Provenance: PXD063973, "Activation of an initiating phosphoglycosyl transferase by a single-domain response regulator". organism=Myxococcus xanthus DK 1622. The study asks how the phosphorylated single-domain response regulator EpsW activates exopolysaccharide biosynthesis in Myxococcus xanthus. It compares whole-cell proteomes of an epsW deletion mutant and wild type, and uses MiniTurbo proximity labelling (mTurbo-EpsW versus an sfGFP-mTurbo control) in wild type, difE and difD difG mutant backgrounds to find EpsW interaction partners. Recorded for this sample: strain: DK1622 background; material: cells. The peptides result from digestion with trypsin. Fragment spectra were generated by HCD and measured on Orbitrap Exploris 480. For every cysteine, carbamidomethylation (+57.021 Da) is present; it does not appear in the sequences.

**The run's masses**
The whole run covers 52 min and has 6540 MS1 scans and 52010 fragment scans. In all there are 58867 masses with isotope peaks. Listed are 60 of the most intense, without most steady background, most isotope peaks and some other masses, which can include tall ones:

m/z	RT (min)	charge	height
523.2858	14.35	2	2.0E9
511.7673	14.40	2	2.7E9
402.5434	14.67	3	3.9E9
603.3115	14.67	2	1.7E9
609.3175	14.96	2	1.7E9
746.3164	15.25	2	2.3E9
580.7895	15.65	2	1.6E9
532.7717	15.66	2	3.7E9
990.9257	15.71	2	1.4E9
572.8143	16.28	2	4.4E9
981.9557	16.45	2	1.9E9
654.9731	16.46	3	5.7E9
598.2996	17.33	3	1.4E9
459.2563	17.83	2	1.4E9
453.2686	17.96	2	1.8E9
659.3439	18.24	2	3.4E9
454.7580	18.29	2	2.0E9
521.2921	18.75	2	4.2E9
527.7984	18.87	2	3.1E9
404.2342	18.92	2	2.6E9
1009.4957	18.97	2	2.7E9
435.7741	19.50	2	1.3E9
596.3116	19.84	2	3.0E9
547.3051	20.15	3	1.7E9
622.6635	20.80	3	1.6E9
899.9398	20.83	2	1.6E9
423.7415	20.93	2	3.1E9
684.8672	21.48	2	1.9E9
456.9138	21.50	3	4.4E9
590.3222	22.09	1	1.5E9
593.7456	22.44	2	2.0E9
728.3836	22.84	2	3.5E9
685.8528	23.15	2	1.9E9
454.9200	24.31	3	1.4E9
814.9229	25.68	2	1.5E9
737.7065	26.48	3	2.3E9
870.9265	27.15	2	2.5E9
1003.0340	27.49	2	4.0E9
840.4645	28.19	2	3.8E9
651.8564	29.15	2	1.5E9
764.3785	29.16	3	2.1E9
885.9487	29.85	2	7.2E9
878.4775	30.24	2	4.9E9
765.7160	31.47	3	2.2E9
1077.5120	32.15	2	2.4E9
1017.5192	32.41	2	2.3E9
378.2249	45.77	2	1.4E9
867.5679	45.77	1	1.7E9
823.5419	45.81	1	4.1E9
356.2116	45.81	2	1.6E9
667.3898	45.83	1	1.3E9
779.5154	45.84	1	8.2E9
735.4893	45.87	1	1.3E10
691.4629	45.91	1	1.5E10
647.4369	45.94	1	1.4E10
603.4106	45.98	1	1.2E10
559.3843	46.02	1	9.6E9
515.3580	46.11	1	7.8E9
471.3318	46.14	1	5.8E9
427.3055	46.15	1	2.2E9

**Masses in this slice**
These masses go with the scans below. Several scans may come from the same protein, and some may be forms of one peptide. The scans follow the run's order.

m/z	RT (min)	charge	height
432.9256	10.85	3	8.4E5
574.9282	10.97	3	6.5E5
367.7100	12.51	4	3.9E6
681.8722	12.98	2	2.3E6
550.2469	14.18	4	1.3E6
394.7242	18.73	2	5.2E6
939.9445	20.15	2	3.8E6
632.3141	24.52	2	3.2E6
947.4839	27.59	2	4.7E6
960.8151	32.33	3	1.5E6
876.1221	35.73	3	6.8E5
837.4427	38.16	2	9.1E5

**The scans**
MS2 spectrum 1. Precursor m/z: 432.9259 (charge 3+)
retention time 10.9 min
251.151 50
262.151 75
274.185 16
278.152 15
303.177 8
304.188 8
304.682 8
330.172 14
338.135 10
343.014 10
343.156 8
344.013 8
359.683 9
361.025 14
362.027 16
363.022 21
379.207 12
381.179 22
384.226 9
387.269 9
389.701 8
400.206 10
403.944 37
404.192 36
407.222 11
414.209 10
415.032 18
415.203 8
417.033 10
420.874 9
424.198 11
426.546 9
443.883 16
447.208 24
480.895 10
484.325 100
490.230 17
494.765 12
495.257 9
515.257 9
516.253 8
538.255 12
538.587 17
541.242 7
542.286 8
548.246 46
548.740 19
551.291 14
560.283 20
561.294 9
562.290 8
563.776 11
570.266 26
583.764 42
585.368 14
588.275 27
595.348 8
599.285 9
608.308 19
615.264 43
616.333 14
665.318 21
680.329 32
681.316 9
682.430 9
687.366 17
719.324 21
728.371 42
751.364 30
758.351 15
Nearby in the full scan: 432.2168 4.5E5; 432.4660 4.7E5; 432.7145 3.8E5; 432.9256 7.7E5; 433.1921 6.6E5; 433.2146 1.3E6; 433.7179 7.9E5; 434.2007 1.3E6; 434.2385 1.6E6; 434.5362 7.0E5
Peaks accounted for: 274.185 (y2); 387.269 (y3); 484.325 (y4); 585.368 (y5); 682.430 (y6); 407.222 (b8 2+)
Putative IDs:
1. KKEAASPTPLVR: good, 90%
From: Metallophosphoesterase (MXAN_0344, Q1DFF5)

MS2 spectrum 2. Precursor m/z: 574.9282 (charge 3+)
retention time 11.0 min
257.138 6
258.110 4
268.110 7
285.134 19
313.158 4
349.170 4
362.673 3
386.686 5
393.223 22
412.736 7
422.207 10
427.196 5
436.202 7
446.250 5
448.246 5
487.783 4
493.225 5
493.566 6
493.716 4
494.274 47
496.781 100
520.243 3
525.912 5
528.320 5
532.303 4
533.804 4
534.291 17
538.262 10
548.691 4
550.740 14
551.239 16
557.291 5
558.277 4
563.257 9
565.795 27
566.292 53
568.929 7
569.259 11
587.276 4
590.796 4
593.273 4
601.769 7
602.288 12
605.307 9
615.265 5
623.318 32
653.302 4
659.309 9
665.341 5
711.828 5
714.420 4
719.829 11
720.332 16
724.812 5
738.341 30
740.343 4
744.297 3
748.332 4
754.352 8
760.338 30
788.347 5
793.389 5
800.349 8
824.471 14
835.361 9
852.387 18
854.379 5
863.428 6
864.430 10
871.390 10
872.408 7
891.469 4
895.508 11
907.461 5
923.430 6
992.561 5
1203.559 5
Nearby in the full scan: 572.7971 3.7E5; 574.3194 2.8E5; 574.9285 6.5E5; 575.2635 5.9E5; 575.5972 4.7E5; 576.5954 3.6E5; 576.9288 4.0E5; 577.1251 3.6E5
Peaks accounted for: 393.223 (y3); 494.274 (y4); 623.318 (y5); 738.341 (y6); 852.387 (y7); 923.430 (y8); 719.829 (y12 2+); 788.347 (y13 2+); 525.912 (y13 3+); 285.134 (b2); 800.349 (b6); 871.390 (b7); 436.202 (b7 2+); 493.225 (b8 2+); 550.740 (b9 2+); 615.265 (b10 2+); 605.307 (y5-H2O); 720.332 (y6-H2O); 835.361 (y7-NH3); 653.302 (b5-H2O); 854.379 (b7-NH3); 427.196 (b7-H2O 2+); 257.138 (a2); 568.929 (p-H2O 3+); 569.259 (p-NH3 3+); 551.239 (b9 2+ isotope)
Putative IDs:
1. FHKEEEANDETFAR: firm, 99%
From: Phosphoglycerate kinase (pgk, Q1D8J0)

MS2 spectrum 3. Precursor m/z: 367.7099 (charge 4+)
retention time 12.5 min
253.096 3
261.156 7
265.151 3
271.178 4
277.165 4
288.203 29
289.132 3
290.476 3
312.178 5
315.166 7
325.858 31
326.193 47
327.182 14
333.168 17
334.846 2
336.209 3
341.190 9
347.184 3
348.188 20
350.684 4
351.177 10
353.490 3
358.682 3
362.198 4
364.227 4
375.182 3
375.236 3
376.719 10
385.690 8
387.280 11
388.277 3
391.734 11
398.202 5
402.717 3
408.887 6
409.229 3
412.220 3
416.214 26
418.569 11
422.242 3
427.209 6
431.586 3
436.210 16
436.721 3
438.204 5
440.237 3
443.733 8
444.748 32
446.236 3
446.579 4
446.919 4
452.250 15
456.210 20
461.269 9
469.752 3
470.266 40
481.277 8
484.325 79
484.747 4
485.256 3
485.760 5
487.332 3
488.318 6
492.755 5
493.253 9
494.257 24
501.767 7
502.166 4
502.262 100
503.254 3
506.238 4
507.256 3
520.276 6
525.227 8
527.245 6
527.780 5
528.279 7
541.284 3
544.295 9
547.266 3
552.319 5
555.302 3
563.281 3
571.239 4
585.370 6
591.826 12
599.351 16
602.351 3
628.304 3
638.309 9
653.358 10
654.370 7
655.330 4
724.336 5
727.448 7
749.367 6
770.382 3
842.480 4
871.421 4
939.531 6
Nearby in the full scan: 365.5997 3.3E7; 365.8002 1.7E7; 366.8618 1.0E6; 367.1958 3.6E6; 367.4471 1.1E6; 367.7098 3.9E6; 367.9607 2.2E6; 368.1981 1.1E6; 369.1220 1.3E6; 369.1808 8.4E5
Peaks accounted for: 288.203 (y2); 484.325 (y4); 599.351 (y5); 727.448 (y6); 364.227 (y6 2+); 842.480 (y7); 939.531 (y8); 470.266 (y8 2+); 527.780 (y9 2+); 591.826 (y10 2+); 418.569 (y11 3+); 452.250 (y12 3+); 265.151 (b5 2+); 492.755 (b9 2+); 541.284 (b10 2+); 271.178 (y2-NH3); 461.269 (y8-H2O 2+); 315.166 (internal-AKD); 412.220 (internal-AKDP); 416.214 (internal-TAKD); 456.210 (internal-KDPD); 528.279 (y9 2+ isotope)
Putative IDs:
1. ITAKDPDKDPVLR: firm, 99%
From: Small ribosomal subunit protein uS4B (rpsD2, Q1CXF1)
Probably mixed in: MGHAGAIISGGK, 3+, precursor 366.86. Ions: 261.156 (y3); 348.188 (y4); 525.227 (b6); 638.309 (b7)

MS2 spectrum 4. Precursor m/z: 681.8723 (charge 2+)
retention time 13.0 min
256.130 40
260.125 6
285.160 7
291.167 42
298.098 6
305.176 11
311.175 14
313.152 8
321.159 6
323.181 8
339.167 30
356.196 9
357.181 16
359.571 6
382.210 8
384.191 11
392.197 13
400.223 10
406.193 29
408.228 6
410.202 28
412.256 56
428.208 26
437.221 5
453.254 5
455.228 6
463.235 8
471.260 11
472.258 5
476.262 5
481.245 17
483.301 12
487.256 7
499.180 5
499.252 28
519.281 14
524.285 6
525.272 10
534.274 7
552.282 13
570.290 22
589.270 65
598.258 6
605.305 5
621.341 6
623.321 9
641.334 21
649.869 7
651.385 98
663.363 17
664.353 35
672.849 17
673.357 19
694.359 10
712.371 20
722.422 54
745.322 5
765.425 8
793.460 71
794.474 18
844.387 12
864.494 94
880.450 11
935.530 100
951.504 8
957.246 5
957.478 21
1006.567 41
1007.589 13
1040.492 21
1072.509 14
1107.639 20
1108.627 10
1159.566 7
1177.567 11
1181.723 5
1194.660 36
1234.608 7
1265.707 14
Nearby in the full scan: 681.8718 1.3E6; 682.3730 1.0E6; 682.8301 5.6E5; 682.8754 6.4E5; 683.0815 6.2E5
Peaks accounted for: -
Putative IDs: unassigned

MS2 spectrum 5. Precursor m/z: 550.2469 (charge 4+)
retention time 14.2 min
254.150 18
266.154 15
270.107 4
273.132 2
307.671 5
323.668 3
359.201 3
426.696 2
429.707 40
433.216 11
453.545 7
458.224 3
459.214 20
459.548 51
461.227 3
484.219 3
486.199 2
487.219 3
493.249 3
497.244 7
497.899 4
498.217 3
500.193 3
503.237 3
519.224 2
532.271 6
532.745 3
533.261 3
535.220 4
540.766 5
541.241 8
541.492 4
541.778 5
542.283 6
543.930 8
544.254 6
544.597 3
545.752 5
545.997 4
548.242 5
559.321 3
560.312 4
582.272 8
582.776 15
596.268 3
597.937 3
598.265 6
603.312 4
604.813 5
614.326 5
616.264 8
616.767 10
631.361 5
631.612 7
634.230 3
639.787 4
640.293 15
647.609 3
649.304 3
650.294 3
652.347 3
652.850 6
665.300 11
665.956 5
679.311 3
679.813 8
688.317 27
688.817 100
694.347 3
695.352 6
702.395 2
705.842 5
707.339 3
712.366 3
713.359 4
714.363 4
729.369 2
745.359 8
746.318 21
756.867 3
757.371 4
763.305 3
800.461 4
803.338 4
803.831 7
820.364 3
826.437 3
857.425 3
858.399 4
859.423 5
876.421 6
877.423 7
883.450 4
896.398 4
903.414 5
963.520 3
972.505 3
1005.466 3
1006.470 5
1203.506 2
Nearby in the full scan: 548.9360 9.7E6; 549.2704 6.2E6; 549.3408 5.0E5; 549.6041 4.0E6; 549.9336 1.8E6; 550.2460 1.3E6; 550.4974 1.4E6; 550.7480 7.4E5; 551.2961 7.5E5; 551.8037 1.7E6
Peaks accounted for: 266.154 (y4 2+); 323.668 (y5 2+); 858.399 (y7); 429.707 (y7 2+); 487.219 (y8 2+); 616.264 (y10 2+); 746.318 (y12 2+); 803.831 (y13 2+); 896.398 (y15 2+); 597.937 (y15 3+); 631.612 (y16 3+); 665.300 (y17 3+); 707.339 (b7); 545.752 (p-H2O 4+); 545.997 (p-NH3 4+); 598.265 (y15 3+ isotope); 616.767 (y10 2+ isotope)
Putative IDs:
1. GFTTGKDPYEEDPDDARER: firm, 99%
From: Conserved domain protein (MXAN_0045, Q1DG95)

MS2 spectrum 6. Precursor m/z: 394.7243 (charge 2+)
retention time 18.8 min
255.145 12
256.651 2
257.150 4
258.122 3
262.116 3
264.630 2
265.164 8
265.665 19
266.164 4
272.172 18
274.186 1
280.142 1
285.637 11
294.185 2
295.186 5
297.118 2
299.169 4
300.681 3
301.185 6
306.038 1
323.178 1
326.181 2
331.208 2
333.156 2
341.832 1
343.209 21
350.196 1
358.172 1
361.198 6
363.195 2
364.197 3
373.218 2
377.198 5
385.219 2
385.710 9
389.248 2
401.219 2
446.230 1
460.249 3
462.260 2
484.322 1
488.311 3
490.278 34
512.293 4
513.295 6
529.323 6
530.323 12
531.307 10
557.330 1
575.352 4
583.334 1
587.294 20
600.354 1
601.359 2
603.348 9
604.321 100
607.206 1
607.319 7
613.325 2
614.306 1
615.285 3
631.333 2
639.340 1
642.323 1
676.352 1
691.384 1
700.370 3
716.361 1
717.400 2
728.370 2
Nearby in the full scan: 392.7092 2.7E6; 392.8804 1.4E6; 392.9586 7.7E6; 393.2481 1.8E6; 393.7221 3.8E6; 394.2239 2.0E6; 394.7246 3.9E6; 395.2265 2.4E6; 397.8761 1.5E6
Peaks accounted for: 272.172 (y2); 343.209 (y3); 490.278 (y4); 604.321 (y5); 717.400 (y6); 299.169 (b3); 255.145 (y2-NH3); 326.181 (y3-NH3); 587.294 (y5-NH3); 262.116 (internal-NF); 333.156 (internal-NFA)
Putative IDs:
1. ALNFAPR: firm, 99%
From: StkC (MXAN_3476, Q1D6Q1)

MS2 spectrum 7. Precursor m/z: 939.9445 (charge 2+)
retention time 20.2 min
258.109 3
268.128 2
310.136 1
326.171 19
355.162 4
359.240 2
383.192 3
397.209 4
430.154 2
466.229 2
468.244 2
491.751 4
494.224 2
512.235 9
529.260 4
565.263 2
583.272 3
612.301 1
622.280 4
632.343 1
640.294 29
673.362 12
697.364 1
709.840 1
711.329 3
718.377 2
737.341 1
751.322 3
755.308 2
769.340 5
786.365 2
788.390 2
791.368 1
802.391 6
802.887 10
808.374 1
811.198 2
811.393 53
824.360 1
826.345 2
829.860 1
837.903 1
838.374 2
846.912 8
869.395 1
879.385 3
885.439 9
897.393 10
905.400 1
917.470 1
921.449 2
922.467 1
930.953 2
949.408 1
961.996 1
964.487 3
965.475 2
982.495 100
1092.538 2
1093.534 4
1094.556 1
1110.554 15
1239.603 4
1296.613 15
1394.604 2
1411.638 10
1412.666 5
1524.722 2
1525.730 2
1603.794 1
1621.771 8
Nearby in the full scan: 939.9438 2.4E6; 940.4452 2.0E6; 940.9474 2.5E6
Peaks accounted for: 359.240 (y3); 673.362 (y6); 788.390 (y7); 885.439 (y8); 982.495 (y9); 491.751 (y9 2+); 1110.554 (y10); 1239.603 (y11); 1296.613 (y12); 1411.638 (y13); 1524.722 (y14); 1621.771 (y15); 811.393 (y15 2+); 846.912 (y16 2+); 258.109 (b3); 355.162 (b4); 468.244 (b5); 583.272 (b6); 640.294 (b7); 769.340 (b8); 897.393 (b9); 964.487 (y9-H2O); 965.475 (y9-NH3); 1092.538 (y10-H2O); 1093.534 (y10-NH3); 802.391 (y15-H2O 2+); 802.887 (y15-NH3 2+); 837.903 (y16-H2O 2+); 565.263 (b6-H2O); 622.280 (b7-H2O); 751.322 (b8-H2O); 879.385 (b9-H2O); 612.301 (a7); 869.395 (a9); 326.171 (internal-PLD); 383.192 (internal-PLDG); 397.209 (internal-APLD); 430.154 (internal-DGEQ); 512.235 (internal-PLDGE); 1525.730 (y14 isotope)
Putative IDs:
1. DAAPLDGEQPPDGQELAR: firm, 99%
From: Conserved domain protein (MXAN_0045, Q1DG95)

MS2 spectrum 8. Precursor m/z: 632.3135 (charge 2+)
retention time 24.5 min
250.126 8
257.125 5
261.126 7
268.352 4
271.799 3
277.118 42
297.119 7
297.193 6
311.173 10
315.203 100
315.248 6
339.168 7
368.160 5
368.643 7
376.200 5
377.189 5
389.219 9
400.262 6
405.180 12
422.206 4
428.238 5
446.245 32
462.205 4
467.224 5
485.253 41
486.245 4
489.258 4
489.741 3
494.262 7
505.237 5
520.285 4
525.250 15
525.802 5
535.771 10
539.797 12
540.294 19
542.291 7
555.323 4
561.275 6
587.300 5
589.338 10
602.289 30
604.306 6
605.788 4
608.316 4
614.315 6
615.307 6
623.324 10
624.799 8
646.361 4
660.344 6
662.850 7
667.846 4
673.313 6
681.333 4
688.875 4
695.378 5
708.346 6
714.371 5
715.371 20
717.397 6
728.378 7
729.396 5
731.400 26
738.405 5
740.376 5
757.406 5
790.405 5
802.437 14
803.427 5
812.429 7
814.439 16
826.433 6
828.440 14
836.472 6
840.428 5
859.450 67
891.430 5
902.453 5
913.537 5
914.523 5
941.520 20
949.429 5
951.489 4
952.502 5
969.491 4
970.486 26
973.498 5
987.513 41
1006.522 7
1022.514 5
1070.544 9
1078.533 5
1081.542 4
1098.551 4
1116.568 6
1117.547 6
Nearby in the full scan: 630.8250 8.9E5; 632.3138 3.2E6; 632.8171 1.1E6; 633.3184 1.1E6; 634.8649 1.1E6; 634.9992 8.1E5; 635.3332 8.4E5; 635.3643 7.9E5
Peaks accounted for: 315.203 (y3); 446.245 (y4); 731.400 (y6); 802.437 (y7); 859.450 (y8); 987.513 (y9); 494.262 (y9 2+); 1116.568 (y10); 277.118 (b2); 405.180 (b3); 462.205 (b4); 949.429 (b8); 297.193 (y3-H2O); 428.238 (y4-H2O); 615.307 (y5-NH3); 714.371 (y6-NH3); 970.486 (y9-NH3); 1098.551 (y10-H2O); 377.189 (a3); 623.324 (p-H2O 2+); 257.125 (internal-QGA)
Putative IDs:
1. FEQGAVWMPAK: firm, 99%
From: Conserved domain protein (MXAN_0045, Q1DG95)
Probably mixed in: AFRPDAVAIHVLPESGGR, 3+, precursor 631.34. Ions: 505.237 (y5); 587.300 (b5); 602.289 (y6); 757.406 (b7); 828.440 (b8); 941.520 (b9)

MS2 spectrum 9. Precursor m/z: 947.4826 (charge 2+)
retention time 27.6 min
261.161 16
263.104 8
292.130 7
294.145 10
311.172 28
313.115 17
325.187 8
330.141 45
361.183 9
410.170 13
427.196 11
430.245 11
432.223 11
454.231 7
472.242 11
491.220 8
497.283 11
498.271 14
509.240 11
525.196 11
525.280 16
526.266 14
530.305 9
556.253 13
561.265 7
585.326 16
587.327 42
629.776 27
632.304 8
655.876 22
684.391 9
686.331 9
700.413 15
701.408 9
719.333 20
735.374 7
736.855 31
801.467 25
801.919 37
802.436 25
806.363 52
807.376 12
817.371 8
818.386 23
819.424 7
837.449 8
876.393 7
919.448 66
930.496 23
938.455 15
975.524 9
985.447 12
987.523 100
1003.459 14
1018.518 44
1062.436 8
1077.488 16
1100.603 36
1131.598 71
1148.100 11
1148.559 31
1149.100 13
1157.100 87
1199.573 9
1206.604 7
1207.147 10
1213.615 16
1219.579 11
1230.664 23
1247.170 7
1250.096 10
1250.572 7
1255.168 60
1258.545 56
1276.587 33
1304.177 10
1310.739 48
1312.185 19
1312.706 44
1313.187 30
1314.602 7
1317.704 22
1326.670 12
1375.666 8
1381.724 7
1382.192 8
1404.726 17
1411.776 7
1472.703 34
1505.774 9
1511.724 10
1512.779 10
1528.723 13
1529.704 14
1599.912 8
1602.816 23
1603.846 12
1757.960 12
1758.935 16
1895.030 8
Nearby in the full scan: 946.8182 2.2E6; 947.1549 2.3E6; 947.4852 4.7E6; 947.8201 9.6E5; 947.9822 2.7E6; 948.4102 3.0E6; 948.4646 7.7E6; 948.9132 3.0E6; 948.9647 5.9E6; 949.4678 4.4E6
Peaks accounted for: 361.183 (y3); 432.223 (y4); 561.265 (y5); 632.304 (y6); 719.333 (y7); 806.363 (y8); 919.448 (y9); 1018.518 (y10); 1131.598 (y11); 1230.664 (y12); 1317.704 (y13); 1404.726 (y14); 1505.774 (y15); 1602.816 (y16); 801.919 (y16 2+); 837.449 (y17 2+); 292.130 (b3); 975.524 (b10); 472.242 (internal-PTSSV); 585.326 (internal-PTSSVL)
Putative IDs:
1. GYAPTSSVLVLSSAEAGER: firm, 99%
From: Conserved domain protein (MXAN_0045, Q1DG95)
Probably mixed in: SQNPVPSYAHGTSTTPLLGETIGQNLR, 3+, precursor 946.82. Ions: 330.141 (b3); 427.196 (b4); 530.305 (y4); 587.327 (y5); 700.413 (y6); 930.496 (y8); 987.523 (y9); 1100.603 (y10); 1310.739 (y12)

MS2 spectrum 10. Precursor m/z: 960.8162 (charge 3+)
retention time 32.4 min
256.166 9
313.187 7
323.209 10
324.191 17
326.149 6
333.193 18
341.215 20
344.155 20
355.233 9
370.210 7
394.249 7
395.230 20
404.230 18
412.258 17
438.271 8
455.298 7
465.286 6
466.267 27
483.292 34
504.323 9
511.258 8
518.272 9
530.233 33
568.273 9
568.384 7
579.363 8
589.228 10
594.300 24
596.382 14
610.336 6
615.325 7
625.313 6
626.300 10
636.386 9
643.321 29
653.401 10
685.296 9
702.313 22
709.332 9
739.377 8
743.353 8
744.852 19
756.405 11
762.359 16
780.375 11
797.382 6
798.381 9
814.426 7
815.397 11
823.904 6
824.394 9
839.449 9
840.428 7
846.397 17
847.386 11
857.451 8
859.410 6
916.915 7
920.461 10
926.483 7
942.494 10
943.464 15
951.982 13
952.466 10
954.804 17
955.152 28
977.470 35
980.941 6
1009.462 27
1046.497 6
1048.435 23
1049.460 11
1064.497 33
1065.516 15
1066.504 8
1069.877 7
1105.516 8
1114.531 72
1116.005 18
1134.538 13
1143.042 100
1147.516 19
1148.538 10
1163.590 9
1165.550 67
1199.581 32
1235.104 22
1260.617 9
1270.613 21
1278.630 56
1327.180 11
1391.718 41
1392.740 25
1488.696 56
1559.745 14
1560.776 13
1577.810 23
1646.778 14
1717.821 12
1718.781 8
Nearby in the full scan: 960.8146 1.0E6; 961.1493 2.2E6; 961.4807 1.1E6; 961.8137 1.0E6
Peaks accounted for: 594.300 (y5); 709.332 (y6); 846.397 (y7); 1048.435 (y9); 1147.516 (y10); 1488.696 (y13); 744.852 (y13 2+); 1559.745 (y14); 780.375 (y14 2+); 1646.778 (y15); 823.904 (y15 2+); 1717.821 (y16); 859.410 (y16 2+); 916.915 (y17 2+); 980.941 (y18 2+); 1009.462 (y19 2+); 1114.531 (y21 2+); 1143.042 (y22 2+); 1199.581 (y23 2+); 1235.104 (y24 2+); 1270.613 (y25 2+); 1327.180 (y26 2+); 341.215 (b3); 412.258 (b4); 483.292 (b5); 596.382 (b6); 653.401 (b7); 1392.740 (b15); 1105.516 (y21-H2O 2+); 1134.538 (y22-NH3 2+); 323.209 (b3-H2O); 324.191 (b3-NH3); 394.249 (b4-H2O); 395.230 (b4-NH3); 465.286 (b5-H2O); 466.267 (b5-NH3); 579.363 (b6-NH3); 636.386 (b7-NH3); 1163.590 (b24-H2O 2+); 455.298 (a5); 568.384 (a6); 954.804 (p-H2O 3+); 955.152 (p-NH3 3+); 256.166 (internal-LAA); 313.187 (internal-AALG); 643.321 (internal-PLMVSD)
Putative IDs:
1. QVLAALGPLGQDASAPLMVSDHDGQYAR: firm, 99%
From: Conserved domain protein (MXAN_0045, Q1DG95)

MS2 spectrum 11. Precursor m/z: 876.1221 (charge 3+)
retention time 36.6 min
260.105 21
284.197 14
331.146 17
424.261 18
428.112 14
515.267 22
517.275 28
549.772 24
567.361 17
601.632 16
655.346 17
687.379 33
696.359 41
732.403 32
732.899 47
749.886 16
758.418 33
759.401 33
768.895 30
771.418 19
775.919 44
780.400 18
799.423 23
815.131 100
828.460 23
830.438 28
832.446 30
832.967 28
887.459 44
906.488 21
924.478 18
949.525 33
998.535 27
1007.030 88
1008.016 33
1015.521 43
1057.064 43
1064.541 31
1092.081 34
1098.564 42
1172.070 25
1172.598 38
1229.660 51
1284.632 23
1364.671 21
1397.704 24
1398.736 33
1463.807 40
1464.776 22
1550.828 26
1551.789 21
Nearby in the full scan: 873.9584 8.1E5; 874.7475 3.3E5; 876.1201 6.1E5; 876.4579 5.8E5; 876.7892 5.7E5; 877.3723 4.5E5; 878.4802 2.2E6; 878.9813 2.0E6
Peaks accounted for: 696.359 (y5); 1463.807 (y12); 732.403 (y12 2+); 1550.828 (y13); 775.919 (y13 2+); 832.446 (y14 2+); 949.525 (y16 2+); 1007.030 (y17 2+); 1092.081 (y19 2+); 1172.070 (y20 2+); 284.197 (b3); 515.267 (b5); 1098.564 (b20 2+); 331.146 (internal-VCA); 732.899 (y12 2+ isotope)
Putative IDs:
1. ALVCAVDSFISPETLTLLHQQQR: tentative, 45%
2. ALVCAVDSFLSPETLTLLHQQQR: tentative, 45%
Leucine and isoleucine cannot be told apart here.
From: Conserved domain protein (MXAN_0045, Q1DG95)
Probably mixed in: RVEESVVNQGWITLQEAGINLDR, 3+, precursor 876.12. Ions: 517.275 (y4); 687.379 (y6); 758.418 (y7); 887.459 (y8); 1015.521 (y9); 1284.632 (b11)

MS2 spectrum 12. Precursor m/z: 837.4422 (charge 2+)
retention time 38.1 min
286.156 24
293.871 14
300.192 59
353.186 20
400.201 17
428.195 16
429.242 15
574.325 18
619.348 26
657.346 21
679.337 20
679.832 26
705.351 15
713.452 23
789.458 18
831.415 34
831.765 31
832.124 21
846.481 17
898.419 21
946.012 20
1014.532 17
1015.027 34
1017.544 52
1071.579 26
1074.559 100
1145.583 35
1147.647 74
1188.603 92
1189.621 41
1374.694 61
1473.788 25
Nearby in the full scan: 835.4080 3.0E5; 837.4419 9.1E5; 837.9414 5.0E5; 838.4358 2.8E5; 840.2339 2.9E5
Peaks accounted for: 619.348 (y5); 789.458 (y7); 1017.544 (y9); 1074.559 (y10); 1188.603 (y11); 1374.694 (y12); 300.192 (b3); 657.346 (b6); 679.337 (y12-NH3 2+); 286.156 (internal-VW); 400.201 (internal-VWN); 679.832 (y12-NH3 2+ isotope)
Putative IDs:
1. TVVWNGPMGLFEVPK: good, 90%
From: Phosphoglycerate kinase (pgk, Q1D8J0)

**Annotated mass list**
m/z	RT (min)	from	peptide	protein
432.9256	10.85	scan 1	KKEAASPTPLVR	Metallophosphoesterase (Q1DFF5)
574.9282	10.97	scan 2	FHKEEEANDETFAR	pgk
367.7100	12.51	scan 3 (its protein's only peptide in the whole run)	ITAKDPDKDPVLR	rpsD2 (rests on one peptide)
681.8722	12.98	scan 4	unlabelled	-
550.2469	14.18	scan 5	GFTTGKDPYEEDPDDARER	Conserved domain protein (Q1DG95)
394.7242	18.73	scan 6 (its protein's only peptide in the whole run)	ALNFAPR	StkC (Q1D6Q1) (rests on one peptide)
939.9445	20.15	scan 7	DAAPLDGEQPPDGQELAR	Conserved domain protein (Q1DG95)
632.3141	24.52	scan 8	FEQGAVWMPAK	Conserved domain protein (Q1DG95)
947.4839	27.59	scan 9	GYAPTSSVLVLSSAEAGER	Conserved domain protein (Q1DG95)
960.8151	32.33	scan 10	QVLAALGPLGQDASAPLMVSDHDGQYAR	Conserved domain protein (Q1DG95)
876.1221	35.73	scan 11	ALVCAVDSFISPETLTLLHQQQR (I or L uncertain)	Conserved domain protein (Q1DG95)
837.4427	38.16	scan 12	TVVWNGPMGLFEVPK	pgk

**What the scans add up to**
- Scans 2 and 12: 2 peptides of Phosphoglycerate kinase (pgk, Q1D8J0). These scans cover residues 119-132 and 313-327 of its 395 residues.
- Scans 5, 7, 8, 9, 10 and 11: 6 peptides of Conserved domain protein (MXAN_0045, Q1DG95). These scans cover residues 108-126, 180-202, 243-288, 306-316 and 340-358 of its 376 residues.